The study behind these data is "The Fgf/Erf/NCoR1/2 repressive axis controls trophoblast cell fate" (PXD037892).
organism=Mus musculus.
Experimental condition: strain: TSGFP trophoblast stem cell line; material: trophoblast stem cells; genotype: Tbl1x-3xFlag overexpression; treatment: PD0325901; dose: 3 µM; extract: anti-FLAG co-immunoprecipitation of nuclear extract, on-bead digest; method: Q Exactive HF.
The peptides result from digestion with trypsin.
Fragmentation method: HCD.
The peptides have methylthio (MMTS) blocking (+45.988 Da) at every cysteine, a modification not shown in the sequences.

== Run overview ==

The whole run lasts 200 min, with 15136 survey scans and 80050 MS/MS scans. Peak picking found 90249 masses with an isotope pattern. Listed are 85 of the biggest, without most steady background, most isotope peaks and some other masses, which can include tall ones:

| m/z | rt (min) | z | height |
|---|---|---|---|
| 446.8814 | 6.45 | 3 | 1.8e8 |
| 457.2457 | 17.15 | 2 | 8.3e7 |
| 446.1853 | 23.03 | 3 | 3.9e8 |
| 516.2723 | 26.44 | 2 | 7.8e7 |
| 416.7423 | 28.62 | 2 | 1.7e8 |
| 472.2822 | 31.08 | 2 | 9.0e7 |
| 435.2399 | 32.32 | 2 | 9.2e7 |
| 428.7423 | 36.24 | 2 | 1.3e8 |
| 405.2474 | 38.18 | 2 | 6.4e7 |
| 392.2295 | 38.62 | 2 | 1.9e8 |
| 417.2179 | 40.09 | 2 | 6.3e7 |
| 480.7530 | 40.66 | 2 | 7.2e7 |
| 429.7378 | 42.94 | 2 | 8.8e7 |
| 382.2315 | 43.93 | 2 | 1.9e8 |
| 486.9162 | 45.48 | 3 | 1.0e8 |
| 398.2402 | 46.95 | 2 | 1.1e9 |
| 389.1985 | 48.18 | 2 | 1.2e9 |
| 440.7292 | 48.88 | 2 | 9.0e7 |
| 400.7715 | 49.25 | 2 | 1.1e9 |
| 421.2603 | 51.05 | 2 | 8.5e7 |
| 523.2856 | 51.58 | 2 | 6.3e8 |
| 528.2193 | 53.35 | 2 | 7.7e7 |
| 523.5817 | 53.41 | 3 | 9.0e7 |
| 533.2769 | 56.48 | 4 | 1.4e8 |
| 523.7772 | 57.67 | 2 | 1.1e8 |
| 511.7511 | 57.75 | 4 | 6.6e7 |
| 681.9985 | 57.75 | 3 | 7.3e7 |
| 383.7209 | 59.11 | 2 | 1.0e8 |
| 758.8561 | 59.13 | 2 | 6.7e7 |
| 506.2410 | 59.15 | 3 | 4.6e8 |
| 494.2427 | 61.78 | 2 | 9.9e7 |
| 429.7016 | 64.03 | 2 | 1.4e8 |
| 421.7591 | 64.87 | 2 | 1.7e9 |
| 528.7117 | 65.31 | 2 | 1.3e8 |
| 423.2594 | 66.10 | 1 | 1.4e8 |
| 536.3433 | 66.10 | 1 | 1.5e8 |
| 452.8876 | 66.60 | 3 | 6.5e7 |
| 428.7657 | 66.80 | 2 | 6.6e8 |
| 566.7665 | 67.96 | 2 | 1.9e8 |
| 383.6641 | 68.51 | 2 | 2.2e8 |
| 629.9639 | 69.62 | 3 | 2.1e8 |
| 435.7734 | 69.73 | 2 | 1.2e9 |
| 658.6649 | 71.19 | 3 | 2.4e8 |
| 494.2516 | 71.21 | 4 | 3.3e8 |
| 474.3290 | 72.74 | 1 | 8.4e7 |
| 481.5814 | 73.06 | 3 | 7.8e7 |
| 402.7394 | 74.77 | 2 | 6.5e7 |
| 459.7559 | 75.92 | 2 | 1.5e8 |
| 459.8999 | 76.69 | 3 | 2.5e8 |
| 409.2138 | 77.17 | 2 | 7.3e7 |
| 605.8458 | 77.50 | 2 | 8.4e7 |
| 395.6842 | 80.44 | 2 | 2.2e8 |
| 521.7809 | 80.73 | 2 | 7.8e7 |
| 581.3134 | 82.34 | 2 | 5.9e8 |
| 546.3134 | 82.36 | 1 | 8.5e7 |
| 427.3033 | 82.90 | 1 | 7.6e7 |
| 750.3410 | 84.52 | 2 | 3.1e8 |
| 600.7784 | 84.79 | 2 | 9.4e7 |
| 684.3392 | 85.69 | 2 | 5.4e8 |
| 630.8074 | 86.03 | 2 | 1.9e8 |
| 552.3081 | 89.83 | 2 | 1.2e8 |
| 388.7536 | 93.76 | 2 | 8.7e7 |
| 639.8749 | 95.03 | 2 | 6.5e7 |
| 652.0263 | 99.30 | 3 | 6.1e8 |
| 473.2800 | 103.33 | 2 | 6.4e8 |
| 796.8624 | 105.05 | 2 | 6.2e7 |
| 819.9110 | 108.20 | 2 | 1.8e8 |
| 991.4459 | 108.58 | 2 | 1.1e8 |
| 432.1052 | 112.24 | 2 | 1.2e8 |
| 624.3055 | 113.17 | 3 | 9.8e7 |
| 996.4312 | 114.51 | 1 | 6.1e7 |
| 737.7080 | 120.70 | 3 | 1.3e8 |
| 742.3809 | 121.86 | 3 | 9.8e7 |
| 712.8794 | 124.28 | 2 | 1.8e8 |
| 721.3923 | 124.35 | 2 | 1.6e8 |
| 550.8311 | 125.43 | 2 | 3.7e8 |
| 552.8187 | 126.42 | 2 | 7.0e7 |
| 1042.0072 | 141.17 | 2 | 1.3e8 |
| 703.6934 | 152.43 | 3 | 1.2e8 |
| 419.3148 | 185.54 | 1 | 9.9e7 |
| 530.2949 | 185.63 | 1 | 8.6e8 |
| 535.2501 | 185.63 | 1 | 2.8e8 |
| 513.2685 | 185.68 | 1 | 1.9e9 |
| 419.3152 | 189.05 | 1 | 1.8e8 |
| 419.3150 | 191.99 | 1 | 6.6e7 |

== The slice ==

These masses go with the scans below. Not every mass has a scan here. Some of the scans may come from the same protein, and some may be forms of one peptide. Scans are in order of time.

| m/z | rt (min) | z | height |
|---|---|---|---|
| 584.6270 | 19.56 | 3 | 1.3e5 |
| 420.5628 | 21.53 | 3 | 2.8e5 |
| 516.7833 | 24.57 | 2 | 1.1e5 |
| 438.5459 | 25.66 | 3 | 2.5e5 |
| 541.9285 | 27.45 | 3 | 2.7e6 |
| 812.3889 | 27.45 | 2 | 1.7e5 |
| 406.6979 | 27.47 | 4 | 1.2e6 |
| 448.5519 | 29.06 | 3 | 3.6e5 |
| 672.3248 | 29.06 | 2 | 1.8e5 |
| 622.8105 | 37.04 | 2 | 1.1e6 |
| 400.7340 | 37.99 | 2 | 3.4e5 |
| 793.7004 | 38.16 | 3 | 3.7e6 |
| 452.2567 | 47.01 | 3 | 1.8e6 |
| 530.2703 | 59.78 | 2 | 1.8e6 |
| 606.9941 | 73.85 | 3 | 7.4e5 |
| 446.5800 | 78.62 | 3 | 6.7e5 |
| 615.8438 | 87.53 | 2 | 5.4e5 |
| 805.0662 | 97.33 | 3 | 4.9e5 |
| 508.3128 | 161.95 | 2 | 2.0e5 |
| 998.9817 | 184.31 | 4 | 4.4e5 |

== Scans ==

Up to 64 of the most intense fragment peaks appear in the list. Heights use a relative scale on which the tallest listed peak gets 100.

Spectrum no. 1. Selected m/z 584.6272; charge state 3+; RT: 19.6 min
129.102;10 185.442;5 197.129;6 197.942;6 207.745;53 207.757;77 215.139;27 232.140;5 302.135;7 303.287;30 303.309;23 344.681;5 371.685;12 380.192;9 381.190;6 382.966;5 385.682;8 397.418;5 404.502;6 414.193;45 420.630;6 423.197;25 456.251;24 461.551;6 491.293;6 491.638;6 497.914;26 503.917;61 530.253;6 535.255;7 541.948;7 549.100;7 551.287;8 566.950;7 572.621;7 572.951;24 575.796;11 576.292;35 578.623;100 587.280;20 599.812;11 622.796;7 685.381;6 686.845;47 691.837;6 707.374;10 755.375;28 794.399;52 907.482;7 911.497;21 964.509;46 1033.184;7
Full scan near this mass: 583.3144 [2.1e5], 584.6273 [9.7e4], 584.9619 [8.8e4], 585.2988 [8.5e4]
Best hit: ELHSSPHGLSSESTRK
Estimated confidence: secure
Fragment annotation:
- y1-H2O, 129.102
- a2, 215.139
- b3, 380.192
- b7-H2O 2+, 385.682
- b8-H2O 2+, 414.193
- b8 2+, 423.197
- y4, 491.293
- y14 3+, 503.917
- y10 2+, 551.287
- p-H2O 3+, 578.623
- y11 2+, 599.812
- y13 2+, 686.845
- y6, 707.374
- y14 2+, 755.375
- y7, 794.399
- y8, 907.482
- y9, 964.509

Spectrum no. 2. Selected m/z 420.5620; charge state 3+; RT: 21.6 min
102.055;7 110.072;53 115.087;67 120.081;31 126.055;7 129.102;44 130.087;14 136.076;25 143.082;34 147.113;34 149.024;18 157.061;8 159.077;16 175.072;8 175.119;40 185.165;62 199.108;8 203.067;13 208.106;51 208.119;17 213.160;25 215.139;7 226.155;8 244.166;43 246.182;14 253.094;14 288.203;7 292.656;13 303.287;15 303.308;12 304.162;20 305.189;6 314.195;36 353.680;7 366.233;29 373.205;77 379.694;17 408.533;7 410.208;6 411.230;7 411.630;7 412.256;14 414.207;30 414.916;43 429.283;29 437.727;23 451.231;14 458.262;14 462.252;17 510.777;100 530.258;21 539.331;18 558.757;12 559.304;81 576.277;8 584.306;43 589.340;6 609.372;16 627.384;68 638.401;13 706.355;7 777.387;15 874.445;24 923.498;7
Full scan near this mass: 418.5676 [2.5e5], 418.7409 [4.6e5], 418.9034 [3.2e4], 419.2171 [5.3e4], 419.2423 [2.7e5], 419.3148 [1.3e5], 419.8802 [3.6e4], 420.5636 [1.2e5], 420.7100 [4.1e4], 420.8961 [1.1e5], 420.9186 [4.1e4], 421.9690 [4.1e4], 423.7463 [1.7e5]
Best hit: AAPPPREEPAPK
Estimated confidence: secure
Fragment annotation:
- E immonium, 102.055
- a2, 115.087
- y1-H2O, 129.102
- y1-NH3, 130.087
- b2, 143.082
- y1, 147.113
- y2-H2O, 226.155
- y2, 244.166
- y10 3+, 373.205
- y4, 412.256
- y8 2+, 462.252
- y9 2+, 510.777
- y10 2+, 559.304
- internal-PPPREE, 706.355
- y8, 923.498

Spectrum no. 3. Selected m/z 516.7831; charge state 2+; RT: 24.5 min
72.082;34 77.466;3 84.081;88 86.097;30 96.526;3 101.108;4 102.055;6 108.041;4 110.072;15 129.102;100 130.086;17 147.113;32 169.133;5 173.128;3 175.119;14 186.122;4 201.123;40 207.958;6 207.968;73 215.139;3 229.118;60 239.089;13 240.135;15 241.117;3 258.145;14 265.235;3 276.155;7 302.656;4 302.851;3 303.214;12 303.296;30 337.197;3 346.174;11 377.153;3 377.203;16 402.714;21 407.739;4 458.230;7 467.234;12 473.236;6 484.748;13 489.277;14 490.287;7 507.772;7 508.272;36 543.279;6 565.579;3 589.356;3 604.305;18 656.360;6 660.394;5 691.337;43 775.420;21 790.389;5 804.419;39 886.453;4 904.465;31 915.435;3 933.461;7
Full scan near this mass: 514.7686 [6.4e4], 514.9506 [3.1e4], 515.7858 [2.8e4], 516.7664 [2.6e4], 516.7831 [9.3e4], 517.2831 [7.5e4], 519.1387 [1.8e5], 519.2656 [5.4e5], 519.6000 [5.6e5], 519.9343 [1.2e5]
Best hit: KEDAVLTEK
Estimated confidence: secure
Fragment annotation:
- V immonium, 72.082
- K-NH3 immonium, 84.081
- L/I immonium, 86.097
- a1, 101.108
- E immonium, 102.055
- y1-H2O, 129.102
- y1-NH3, 130.086
- y1, 147.113
- b2-H2O, 240.135
- b2-NH3, 241.117
- b2, 258.145
- y2, 276.155
- y3, 377.203
- y4, 490.287
- p-H2O 2+, 507.772
- p-NH3 2+, 508.272
- b5, 543.279
- y5, 589.356
- b6, 656.360
- y6, 660.394
- y7, 775.420
- b8, 886.453
- y8, 904.465

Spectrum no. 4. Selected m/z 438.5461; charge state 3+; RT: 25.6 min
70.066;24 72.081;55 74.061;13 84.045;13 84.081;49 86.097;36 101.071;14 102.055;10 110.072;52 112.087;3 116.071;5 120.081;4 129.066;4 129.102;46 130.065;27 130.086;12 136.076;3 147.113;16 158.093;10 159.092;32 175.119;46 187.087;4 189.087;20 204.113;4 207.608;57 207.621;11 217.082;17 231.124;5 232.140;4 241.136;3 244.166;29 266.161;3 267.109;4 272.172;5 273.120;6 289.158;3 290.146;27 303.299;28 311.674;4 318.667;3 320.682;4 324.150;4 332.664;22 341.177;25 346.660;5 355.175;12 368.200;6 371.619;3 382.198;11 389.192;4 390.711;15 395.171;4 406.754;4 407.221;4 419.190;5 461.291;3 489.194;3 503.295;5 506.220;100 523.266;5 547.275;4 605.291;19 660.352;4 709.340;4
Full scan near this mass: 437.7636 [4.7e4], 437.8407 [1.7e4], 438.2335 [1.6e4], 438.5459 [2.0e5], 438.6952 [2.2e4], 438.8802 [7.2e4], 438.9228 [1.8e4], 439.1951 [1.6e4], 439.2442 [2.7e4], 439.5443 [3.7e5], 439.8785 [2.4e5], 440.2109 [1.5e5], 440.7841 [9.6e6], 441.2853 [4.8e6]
Best hit: KHEQWVSEDR
Estimated confidence: secure
Fragment annotation:
- V immonium, 72.081
- E-H2O immonium, 84.045
- K-NH3 immonium, 84.081
- Q immonium, 101.071
- E immonium, 102.055
- H immonium, 110.072
- R-NH3 immonium, 112.087
- y1-NH3, 158.093
- W immonium, 159.092
- y1, 175.119
- b2, 266.161
- y2-NH3, 273.120
- y2, 290.146
- b5-NH3 2+, 346.660
- b5 2+, 355.175
- y3, 419.190
- y4-NH3, 489.194
- y4, 506.220
- b4, 523.266
- y5, 605.291
- b5, 709.340

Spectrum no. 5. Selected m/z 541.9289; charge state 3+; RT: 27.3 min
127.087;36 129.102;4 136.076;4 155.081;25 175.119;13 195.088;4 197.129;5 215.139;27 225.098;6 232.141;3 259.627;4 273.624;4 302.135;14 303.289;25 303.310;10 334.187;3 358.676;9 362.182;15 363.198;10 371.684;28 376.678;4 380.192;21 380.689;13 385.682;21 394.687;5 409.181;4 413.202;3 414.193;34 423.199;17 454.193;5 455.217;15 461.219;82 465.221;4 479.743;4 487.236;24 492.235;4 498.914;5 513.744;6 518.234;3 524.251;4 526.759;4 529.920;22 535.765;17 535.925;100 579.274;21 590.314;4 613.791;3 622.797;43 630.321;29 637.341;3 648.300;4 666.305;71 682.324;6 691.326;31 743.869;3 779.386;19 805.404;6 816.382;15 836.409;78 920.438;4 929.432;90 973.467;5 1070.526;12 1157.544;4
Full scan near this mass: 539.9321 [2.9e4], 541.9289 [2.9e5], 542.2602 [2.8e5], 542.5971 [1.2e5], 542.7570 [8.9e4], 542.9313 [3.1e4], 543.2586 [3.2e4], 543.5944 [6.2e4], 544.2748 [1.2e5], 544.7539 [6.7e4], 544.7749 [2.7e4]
Against scan 1, the neutral mass is about 128.09 Da lighter. Shared peaks include scan 1's b3 and b8 2+. Moved by the same mass: scan 1's y4 to 363.198 (y3 here), y6 to 579.274 (y5 here), y7 to 666.305 (y6 here), y8 to 779.386 (y7 here), y9 to 836.409 (y8 here).
Best hit: ELHSSPHGLSSESTR
Estimated confidence: secure
Fragment annotation:
- y1, 175.119
- internal-HG, 195.088
- a2, 215.139
- internal-HS, 225.098
- b3-H2O, 362.182
- y3, 363.198
- b3, 380.192
- b7-H2O 2+, 385.682
- b7 2+, 394.687
- internal-HSSP, 409.181
- b8-H2O 2+, 414.193
- b8 2+, 423.199
- y13 3+, 461.219
- b9 2+, 479.743
- y9 2+, 487.236
- y4, 492.235
- y14 3+, 498.914
- y10-H2O 2+, 526.759
- y10 2+, 535.765
- p-H2O 3+, 535.925
- y5, 579.274
- y12-H2O 2+, 613.791
- y12 2+, 622.797
- y6-H2O, 648.300
- y6, 666.305
- y13-H2O 2+, 682.324
- y13 2+, 691.326
- y7, 779.386
- y8, 836.409
- y9, 973.467
- y10, 1070.526
- y11, 1157.544

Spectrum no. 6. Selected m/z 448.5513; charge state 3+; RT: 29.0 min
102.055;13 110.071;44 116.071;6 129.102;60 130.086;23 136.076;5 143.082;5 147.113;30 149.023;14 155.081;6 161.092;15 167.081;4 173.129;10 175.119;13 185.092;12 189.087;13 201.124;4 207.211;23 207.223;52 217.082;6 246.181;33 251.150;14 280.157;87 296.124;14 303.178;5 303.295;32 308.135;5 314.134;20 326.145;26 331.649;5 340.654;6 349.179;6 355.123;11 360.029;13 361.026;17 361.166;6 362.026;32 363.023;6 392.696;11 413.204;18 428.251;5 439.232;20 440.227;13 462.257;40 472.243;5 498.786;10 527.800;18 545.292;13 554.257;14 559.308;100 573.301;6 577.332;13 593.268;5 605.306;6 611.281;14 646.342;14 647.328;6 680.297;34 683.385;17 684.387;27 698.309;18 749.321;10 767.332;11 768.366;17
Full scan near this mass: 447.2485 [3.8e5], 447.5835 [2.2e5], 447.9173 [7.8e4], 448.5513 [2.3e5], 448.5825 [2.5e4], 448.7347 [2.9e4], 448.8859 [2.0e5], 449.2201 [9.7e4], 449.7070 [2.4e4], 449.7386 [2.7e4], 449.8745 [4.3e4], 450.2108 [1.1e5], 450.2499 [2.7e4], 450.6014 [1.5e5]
Best hit: TSHLDGSSPSEVK
Estimated confidence: secure
Fragment annotation:
- E immonium, 102.055
- H immonium, 110.071
- y1-H2O, 129.102
- y1-NH3, 130.086
- y1, 147.113
- a2, 161.092
- internal-SP-H2O, 167.081
- internal-SP, 185.092
- b2, 189.087
- internal-SE, 217.082
- y2, 246.181
- internal-HL, 251.150
- y5 2+, 280.157
- internal-PSE-H2O, 296.124
- b3-H2O, 308.135
- internal-PSE, 314.134
- b3, 326.145
- b7-H2O 2+, 340.654
- internal-PSEV, 413.204
- b4, 439.232
- y4, 462.257
- b5, 554.257
- y5, 559.308
- b6-H2O, 593.268
- b6, 611.281
- y6, 646.342
- b7-H2O, 680.297
- b7, 698.309
- b8-H2O, 767.332

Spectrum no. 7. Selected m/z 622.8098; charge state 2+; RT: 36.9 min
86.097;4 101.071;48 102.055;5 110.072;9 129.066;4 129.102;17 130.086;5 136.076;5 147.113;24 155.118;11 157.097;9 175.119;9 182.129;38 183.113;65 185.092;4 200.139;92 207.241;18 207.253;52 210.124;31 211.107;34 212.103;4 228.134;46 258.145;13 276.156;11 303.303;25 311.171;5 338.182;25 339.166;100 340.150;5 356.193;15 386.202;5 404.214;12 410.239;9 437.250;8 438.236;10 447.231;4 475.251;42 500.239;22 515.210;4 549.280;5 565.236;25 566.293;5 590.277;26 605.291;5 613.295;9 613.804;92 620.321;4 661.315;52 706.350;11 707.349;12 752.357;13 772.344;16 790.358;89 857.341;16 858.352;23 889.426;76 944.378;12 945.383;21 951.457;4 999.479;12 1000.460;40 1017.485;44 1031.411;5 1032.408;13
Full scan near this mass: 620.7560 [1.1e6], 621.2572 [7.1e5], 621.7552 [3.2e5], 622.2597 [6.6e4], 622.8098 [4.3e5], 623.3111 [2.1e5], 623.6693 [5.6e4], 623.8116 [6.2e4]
Best hit: QVQVEADAQEK
Estimated confidence: secure
Fragment annotation:
- a1, 101.071
- E immonium, 102.055
- y1-H2O, 129.102
- y1-NH3, 130.086
- y1, 147.113
- a2, 200.139
- b2-H2O, 210.124
- b2-NH3, 211.107
- b2, 228.134
- y2-H2O, 258.145
- y2, 276.156
- b3-H2O, 338.182
- b3-NH3, 339.166
- b3, 356.193
- y3-H2O, 386.202
- y3, 404.214
- b4-H2O, 437.250
- b4-NH3, 438.236
- y4, 475.251
- y9-H2O 2+, 500.239
- b5-H2O, 566.293
- y5, 590.277
- p-H2O 2+, 613.804
- y6, 661.315
- b7-H2O, 752.357
- y7-H2O, 772.344
- y7, 790.358
- y8, 889.426
- b9-H2O, 951.457
- y9-H2O, 999.479
- y9-NH3, 1000.460
- y9, 1017.485

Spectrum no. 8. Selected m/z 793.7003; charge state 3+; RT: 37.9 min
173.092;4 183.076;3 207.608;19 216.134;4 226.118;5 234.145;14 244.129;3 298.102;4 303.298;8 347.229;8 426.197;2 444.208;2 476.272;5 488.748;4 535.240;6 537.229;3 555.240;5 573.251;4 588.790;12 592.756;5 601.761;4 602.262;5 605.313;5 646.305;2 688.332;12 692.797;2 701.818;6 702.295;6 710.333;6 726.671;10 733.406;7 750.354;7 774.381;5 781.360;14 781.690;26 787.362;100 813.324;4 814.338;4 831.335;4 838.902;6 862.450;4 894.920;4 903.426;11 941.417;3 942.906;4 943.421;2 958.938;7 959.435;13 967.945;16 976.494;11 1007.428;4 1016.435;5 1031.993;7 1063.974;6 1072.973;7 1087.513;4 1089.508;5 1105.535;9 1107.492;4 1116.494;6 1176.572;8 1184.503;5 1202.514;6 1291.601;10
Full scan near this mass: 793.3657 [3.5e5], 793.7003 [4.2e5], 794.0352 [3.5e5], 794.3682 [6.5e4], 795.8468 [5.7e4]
Best hit: no confident match

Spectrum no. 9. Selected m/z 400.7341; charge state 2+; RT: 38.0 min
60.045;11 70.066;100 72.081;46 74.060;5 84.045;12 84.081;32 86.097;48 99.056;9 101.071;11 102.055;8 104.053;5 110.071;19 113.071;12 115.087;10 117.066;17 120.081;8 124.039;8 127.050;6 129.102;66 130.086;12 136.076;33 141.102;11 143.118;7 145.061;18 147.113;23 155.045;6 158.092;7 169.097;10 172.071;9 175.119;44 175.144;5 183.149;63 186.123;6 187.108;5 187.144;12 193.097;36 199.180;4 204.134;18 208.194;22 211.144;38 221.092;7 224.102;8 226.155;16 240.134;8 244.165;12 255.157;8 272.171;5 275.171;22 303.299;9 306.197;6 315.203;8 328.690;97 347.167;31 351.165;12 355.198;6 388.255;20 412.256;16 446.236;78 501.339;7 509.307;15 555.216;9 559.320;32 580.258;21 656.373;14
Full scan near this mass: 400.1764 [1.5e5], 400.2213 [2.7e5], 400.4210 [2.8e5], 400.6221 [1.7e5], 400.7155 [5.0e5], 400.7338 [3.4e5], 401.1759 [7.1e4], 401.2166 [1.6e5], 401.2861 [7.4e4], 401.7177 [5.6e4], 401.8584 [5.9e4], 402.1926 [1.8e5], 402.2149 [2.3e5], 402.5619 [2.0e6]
Best hit: GNQLLAGK
Estimated confidence: probable
Fragment annotation:
- Q-NH3 immonium, 84.045
- K-NH3 immonium, 84.081
- L/I immonium, 86.097
- Q immonium, 101.071
- y1-H2O, 129.102
- y1-NH3, 130.086
- y1, 147.113
- b2-NH3, 155.045
- b2, 172.071
- y2-H2O, 186.123
- y2-NH3, 187.108
- y2, 204.134
- y3, 275.171
- y6 2+, 315.203
- y4, 388.255
- y5, 501.339

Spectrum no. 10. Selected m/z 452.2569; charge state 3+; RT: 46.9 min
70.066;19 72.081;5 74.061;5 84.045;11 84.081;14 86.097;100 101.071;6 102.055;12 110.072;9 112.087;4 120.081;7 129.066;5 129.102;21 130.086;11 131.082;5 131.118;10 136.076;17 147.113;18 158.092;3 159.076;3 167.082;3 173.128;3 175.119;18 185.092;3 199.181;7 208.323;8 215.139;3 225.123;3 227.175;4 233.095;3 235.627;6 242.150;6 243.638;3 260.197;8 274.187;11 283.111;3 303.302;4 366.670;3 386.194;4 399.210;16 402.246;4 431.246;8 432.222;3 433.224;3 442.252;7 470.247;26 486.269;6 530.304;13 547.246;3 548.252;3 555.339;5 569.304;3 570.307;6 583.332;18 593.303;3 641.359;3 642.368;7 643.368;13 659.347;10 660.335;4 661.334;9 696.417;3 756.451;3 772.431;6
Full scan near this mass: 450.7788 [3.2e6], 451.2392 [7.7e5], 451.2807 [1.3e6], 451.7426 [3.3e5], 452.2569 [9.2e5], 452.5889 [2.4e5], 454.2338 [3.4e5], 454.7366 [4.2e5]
Best hit: RQNALLEQQVR
Estimated confidence: secure
Fragment annotation:
- V immonium, 72.081
- E-H2O immonium, 84.045
- L/I immonium, 86.097
- Q immonium, 101.071
- E immonium, 102.055
- R-NH3 immonium, 112.087
- y1-NH3, 158.092
- y1, 175.119
- internal-LL-CO, 199.181
- internal-LL, 227.175
- b4 2+, 235.627
- y2, 274.187
- b3, 399.210
- y3, 402.246
- a4, 442.252
- b4, 470.247
- y4, 530.304
- a5, 555.339
- b5, 583.332
- y5, 659.347
- b6, 696.417
- y6, 772.431

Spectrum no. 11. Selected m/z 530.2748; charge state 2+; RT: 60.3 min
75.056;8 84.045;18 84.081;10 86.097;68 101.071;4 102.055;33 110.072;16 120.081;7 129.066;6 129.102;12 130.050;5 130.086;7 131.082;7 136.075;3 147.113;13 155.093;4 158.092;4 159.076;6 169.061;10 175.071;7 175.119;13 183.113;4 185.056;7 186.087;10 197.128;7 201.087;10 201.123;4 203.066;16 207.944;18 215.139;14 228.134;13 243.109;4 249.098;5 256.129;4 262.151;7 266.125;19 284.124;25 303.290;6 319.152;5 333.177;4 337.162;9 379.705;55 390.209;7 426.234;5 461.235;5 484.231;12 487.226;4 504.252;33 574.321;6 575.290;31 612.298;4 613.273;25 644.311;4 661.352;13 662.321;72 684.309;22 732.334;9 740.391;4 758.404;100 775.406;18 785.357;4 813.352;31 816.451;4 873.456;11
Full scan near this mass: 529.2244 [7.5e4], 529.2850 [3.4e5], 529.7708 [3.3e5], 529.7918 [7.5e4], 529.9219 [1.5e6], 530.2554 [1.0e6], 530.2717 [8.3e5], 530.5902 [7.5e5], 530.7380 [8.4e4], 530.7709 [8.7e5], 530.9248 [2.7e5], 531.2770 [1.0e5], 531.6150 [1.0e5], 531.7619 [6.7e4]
Best hit: DSVPSLQGEK
Estimated confidence: probable
Fragment annotation:
- E-H2O immonium, 84.045
- K-NH3 immonium, 84.081
- L/I immonium, 86.097
- Q immonium, 101.071
- E immonium, 102.055
- y1-H2O, 129.102
- y1-NH3, 130.086
- y1, 147.113
- a2, 175.071
- b2-H2O, 185.056
- b2, 203.066
- b3-H2O, 284.124
- y3, 333.177
- y7 2+, 379.705
- internal-PSLQ, 426.234
- y4, 461.235
- y5, 574.321
- internal-PSLQGE, 612.298
- y6, 661.352
- y7-H2O, 740.391
- y7, 758.404
Likely also present: HQAFEAELSANQSR (3+, m/z 529.92): y1 175.119, y2 262.151, b2 266.125, b3 337.162, y3 390.209, b4 484.231, y4 504.252, y5 575.290, b5 613.273, y6 662.321, b6 684.309, y7 775.406, b7 813.352

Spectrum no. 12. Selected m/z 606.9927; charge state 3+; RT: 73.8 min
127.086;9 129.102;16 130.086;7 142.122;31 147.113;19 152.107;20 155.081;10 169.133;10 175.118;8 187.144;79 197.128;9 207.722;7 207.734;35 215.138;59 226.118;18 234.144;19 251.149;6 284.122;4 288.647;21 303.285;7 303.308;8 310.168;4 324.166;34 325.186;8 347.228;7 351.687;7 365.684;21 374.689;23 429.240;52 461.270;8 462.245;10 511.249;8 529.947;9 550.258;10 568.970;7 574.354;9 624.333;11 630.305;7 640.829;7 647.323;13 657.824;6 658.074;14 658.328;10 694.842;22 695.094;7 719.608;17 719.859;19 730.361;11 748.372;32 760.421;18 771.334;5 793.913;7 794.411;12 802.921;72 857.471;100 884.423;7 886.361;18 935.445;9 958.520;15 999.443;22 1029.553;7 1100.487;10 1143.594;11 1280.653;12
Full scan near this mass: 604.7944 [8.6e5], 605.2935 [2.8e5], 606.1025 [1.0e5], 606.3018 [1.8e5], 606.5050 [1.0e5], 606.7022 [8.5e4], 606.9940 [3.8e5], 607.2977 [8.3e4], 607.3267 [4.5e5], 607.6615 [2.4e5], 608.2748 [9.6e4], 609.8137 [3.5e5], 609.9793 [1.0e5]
Best hit: LTPQVHNATPGELNISK
Estimated confidence: secure
Fragment annotation:
- internal-PG-CO, 127.086
- y1-H2O, 129.102
- y1-NH3, 130.086
- y1, 147.113
- internal-PG, 155.081
- a2, 187.144
- b2-H2O, 197.128
- b2, 215.138
- internal-PQ, 226.118
- y2, 234.144
- internal-PGE, 284.122
- internal-PQV, 325.186
- y3, 347.228
- y8 2+, 429.240
- y4, 461.270
- internal-PQVH, 462.245
- internal-PGELN, 511.249
- y5, 574.354
- internal-PGELNI, 624.333
- y12 2+, 640.829
- internal-PQVHNA, 647.323
- y7, 760.421
- y15-H2O 2+, 793.913
- y15-NH3 2+, 794.411
- y15 2+, 802.921
- y8, 857.471
- y9, 958.520
- y10, 1029.553
- y11, 1143.594
- y12, 1280.653

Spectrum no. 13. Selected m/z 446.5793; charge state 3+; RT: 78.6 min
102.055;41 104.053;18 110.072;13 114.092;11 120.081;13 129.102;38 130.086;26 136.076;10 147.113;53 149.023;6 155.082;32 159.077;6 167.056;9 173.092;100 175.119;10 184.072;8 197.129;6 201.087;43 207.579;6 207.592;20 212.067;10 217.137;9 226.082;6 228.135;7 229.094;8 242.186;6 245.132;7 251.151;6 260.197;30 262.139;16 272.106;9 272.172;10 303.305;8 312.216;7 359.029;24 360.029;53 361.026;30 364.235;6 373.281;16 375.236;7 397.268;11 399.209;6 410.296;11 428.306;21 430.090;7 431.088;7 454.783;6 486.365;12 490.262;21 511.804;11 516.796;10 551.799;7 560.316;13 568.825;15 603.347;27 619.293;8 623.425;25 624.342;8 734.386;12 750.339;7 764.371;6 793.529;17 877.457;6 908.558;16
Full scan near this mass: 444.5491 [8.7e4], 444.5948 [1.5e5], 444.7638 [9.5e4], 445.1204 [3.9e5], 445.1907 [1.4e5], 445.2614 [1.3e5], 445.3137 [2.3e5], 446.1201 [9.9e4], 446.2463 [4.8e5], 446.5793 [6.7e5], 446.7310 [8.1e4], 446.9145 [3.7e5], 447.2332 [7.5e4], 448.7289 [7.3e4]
Best hit: AENNDGIHIILK as its M+1 isotope
Estimated confidence: secure
Fragment annotation:
- E immonium, 102.055
- H immonium, 110.072
- y1-H2O, 129.102
- y1-NH3, 130.086
- y1, 147.113
- a2, 173.092
- b2, 201.087
- internal-NN, 229.094
- y2-H2O, 242.186
- internal-IH, 251.151
- y2, 260.197
- y5 2+, 312.216
- internal-IHI, 364.235
- y3, 373.281
- y7 2+, 397.268
- y8 2+, 454.783
- y4, 486.365
- y9 2+, 511.804
- y10-NH3 2+, 560.316
- y10 2+, 568.825
- y5, 623.425
- y11-H2O 2+, 624.342
- y7, 793.529
- y8, 908.558

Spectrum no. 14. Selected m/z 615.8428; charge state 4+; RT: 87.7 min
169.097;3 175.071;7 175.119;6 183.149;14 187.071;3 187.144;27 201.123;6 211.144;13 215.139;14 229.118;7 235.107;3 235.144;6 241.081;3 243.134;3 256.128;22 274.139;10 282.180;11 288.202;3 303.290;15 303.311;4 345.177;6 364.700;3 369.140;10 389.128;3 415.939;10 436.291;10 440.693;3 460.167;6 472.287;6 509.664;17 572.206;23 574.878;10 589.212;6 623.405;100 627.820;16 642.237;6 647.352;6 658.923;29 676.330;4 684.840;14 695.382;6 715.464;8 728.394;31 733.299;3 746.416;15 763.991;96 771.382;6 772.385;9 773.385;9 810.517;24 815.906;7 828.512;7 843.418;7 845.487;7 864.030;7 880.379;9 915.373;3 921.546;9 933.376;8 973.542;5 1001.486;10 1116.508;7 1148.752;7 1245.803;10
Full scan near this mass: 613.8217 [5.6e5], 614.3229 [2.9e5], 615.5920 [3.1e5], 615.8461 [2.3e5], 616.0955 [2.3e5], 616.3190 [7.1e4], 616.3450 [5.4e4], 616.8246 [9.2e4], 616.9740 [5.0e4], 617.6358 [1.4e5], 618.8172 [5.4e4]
Best hit: SSVAGSEDAEPLAPPIKPIKPVTR as its M+1 isotope
Estimated confidence: secure
Fragment annotation:
- internal-AP, 169.097
- b2, 175.071
- y1, 175.119
- internal-PL-CO, 183.149
- internal-DA, 187.071
- internal-VT, 201.123
- internal-PL, 211.144
- b3-H2O, 256.128
- b3, 274.139
- internal-PLA, 282.180
- b4, 345.177
- internal-GSED, 389.128
- y11 3+, 415.939
- internal-PPIK, 436.291
- y4, 472.287
- y14 3+, 509.664
- y10 2+, 574.878
- y11 2+, 623.405
- y12 2+, 658.923
- y13 2+, 715.464
- b8, 733.299
- y14 2+, 763.991
- y7, 810.517
- y15 2+, 828.512
- y16 2+, 864.030
- b10-H2O, 915.373
- y17 2+, 921.546
- b10, 933.376
- y10, 1148.752
- y11, 1245.803

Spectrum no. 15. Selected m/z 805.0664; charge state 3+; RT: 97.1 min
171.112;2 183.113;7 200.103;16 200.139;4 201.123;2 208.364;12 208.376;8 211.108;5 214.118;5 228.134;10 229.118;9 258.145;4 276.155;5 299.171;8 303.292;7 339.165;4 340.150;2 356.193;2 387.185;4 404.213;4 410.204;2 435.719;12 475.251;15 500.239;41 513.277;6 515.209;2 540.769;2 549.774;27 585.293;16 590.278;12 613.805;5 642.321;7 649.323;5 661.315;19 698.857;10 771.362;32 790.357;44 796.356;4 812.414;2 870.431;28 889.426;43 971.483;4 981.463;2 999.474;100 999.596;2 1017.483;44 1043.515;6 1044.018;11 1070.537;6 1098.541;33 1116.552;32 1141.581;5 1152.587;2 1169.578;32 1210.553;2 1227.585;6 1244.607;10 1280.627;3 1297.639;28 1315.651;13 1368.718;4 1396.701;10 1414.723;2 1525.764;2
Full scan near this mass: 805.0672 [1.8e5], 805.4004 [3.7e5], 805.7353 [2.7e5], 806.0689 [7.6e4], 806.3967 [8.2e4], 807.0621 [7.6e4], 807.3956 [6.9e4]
Compared with scan 7, the neutral mass is about 1168.57 Da heavier. Recurring here: that scan's y2, y3, y4, y5, y6, y7, y8 and y9. Shifted by that mass: that scan's b2 to 1396.701 (b12 here).
Best hit: RQEVEEVEVAQVQVEADAQEK
Estimated confidence: secure
Fragment annotation:
- internal-VA, 171.112
- internal-AQ, 200.103
- internal-QV-CO, 200.139
- internal-EV-CO, 201.123
- internal-EV-H2O, 211.108
- internal-QV, 228.134
- internal-EV, 229.118
- y2-H2O, 258.145
- y2, 276.155
- internal-VAQ, 299.171
- internal-QVQ, 356.193
- y3-NH3, 387.185
- y3, 404.213
- b7 2+, 435.719
- y4, 475.251
- b8 2+, 500.239
- b4, 513.277
- b9-H2O 2+, 540.769
- b9 2+, 549.774
- b10 2+, 585.293
- y5, 590.278
- y11-H2O 2+, 613.805
- b5, 642.321
- b11 2+, 649.323
- y6, 661.315
- b12 2+, 698.857
- b6, 771.362
- y7, 790.357
- b14 2+, 812.414
- b7, 870.431
- y8, 889.426
- a8, 971.483
- b8-H2O, 981.463
- b8, 999.474
- y9, 1017.483
- b9, 1098.541
- y10, 1116.552
- a10, 1141.581
- b10, 1169.578
- y11-NH3, 1227.585
- y11, 1244.607
- b11, 1297.639
- y12, 1315.651
- a12, 1368.718
- b12, 1396.701
- y13, 1414.723

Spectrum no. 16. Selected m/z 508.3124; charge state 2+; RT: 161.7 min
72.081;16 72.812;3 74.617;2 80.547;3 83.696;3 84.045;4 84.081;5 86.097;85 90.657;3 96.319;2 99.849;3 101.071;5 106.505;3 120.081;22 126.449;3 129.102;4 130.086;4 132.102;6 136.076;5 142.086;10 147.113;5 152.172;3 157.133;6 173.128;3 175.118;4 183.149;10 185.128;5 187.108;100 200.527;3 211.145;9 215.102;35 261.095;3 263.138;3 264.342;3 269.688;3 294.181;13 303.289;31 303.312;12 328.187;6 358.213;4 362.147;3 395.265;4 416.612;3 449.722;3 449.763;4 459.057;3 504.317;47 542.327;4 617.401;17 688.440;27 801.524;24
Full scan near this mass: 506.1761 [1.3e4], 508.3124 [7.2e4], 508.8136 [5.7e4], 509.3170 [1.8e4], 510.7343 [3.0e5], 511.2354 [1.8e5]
Best hit: DVLALPIFK
Estimated confidence: secure
Fragment annotation:
- V immonium, 72.081
- K-NH3 immonium, 84.081
- L/I immonium, 86.097
- F immonium, 120.081
- y1-H2O, 129.102
- y1-NH3, 130.086
- y1, 147.113
- internal-LA-CO, 157.133
- internal-LP-CO, 183.149
- internal-LA, 185.128
- a2, 187.108
- internal-LP, 211.145
- b2, 215.102
- y2, 294.181
- b3, 328.187
- internal-PIF, 358.213
- internal-LALP, 395.265
- y4, 504.317
- y5, 617.401
- y6, 688.440
- y7, 801.524

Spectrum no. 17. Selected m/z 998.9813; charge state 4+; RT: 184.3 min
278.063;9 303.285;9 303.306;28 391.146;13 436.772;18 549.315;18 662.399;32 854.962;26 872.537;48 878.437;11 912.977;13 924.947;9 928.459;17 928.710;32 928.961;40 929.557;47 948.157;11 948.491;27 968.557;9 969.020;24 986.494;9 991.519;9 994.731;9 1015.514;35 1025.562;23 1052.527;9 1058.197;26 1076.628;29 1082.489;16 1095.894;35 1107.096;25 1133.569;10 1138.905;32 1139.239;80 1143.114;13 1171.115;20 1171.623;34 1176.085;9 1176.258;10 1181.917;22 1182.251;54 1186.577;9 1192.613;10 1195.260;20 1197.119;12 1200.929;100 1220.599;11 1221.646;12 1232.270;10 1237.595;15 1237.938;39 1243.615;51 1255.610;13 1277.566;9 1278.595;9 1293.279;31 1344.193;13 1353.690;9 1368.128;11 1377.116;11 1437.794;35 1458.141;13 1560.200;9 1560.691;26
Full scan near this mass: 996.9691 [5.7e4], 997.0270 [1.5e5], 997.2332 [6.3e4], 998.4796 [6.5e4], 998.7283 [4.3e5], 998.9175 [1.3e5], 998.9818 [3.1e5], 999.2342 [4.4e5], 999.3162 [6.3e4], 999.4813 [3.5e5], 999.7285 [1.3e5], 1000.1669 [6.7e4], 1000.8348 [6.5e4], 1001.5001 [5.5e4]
Best hit: LCQGEELQSDRDETGAYLIDRDPTYFGPILNFLR as its M+2 isotope
Estimated confidence: secure
Fragment annotation:
- internal-CQ, 278.063
- b3, 391.146
- y7 2+, 436.772
- y4, 549.315
- y5, 662.399
- y14 2+, 854.962
- y7, 872.537
- y8, 929.557
- y24 3+, 948.157
- y24 3+ iso1, 948.491
- y16 2+, 969.020
- y25 3+, 986.494
- y26 3+, 1015.514
- y17 2+, 1025.562
- y27 3+, 1058.197
- y9, 1076.628
- y28 3+, 1095.894
- y18 2+, 1107.096
- y29 3+, 1138.905
- y29 3+ iso1, 1139.239
- y20 2+, 1171.115
- y20 2+ iso1, 1171.623
- y30 3+, 1181.917
- y30 3+ iso1, 1182.251
- y31 3+, 1200.929
- y21 2+, 1221.646
- y32 3+, 1243.615
- b22 2+, 1277.566
- y33 3+, 1293.279
- y12, 1437.794
- b25 2+, 1458.141
- b27 2+, 1560.200
- b27 2+ iso1, 1560.691

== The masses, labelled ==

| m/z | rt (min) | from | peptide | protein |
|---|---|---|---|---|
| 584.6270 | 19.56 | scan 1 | ELHSSPHGLSSESTRK | Kctd17 |
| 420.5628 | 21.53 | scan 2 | AAPPPREEPAPK | Kmt2a |
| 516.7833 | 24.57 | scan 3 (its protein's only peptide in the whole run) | KEDAVLTEK | Qsox1 (rests on one peptide) |
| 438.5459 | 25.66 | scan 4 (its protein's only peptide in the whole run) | KHEQWVSEDR | Bub1 (rests on one peptide) |
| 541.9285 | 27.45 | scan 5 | ELHSSPHGLSSESTR | Kctd17 |
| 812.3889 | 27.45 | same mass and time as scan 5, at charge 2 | ELHSSPHGLSSESTR | Kctd17 |
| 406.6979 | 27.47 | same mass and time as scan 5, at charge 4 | ELHSSPHGLSSESTR | Kctd17 |
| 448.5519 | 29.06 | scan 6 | TSHLDGSSPSEVK | Kmt2a |
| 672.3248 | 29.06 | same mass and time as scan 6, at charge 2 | TSHLDGSSPSEVK | Kmt2a |
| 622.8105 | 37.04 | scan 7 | QVQVEADAQEK | Kctd17 |
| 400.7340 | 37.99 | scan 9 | GNQLLAGK | Kmt2a |
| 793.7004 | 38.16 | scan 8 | not assigned | - |
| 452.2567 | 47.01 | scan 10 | RQNALLEQQVR | Max |
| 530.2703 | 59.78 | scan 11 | DSVPSLQGEK | Max |
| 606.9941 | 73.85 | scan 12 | LTPQVHNATPGELNISK | Kmt2a |
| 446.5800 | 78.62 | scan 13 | AENNDGIHIILK as its M+1 isotope | Ubp1 |
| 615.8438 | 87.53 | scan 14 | SSVAGSEDAEPLAPPIKPIKPVTR as its M+1 isotope | Kmt2a |
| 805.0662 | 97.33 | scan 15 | RQEVEEVEVAQVQVEADAQEK | Kctd17 |
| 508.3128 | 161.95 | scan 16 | DVLALPIFK | Ubp1 (or a close relative) |
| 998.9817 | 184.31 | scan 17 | LCQGEELQSDRDETGAYLIDRDPTYFGPILNFLR as its M+2 isotope | Kctd17 |

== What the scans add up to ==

- Scans 1, 5, 7, 15 and 17: 5 peptides of Potassium channel tetramerisation domain containing 17 (Kctd17, E0CYQ0). These scans cover residues 53-86, 187-202 and 215-235 of its 289 residues.
- Scans 2, 6, 9, 12 and 14: 5 peptides of Histone-lysine N-methyltransferase 2A (Kmt2a, P55200). These scans cover residues 1111-1134, 1241-1252, 2275-2287, 2329-2345 and 3452-3459 of its 3966 residues.
- Scans 10 and 11: 2 peptides of Protein max (Max, P28574). These scans cover residues 48-57 and 90-100 of its 160 residues.
- Scans 13 and 16: 2 peptides of Upstream-binding protein 1 (Ubp1, Q811S7). These scans cover residues 39-47 and 529-540 of its 540 residues. 1 of the peptides could also come from a close relative.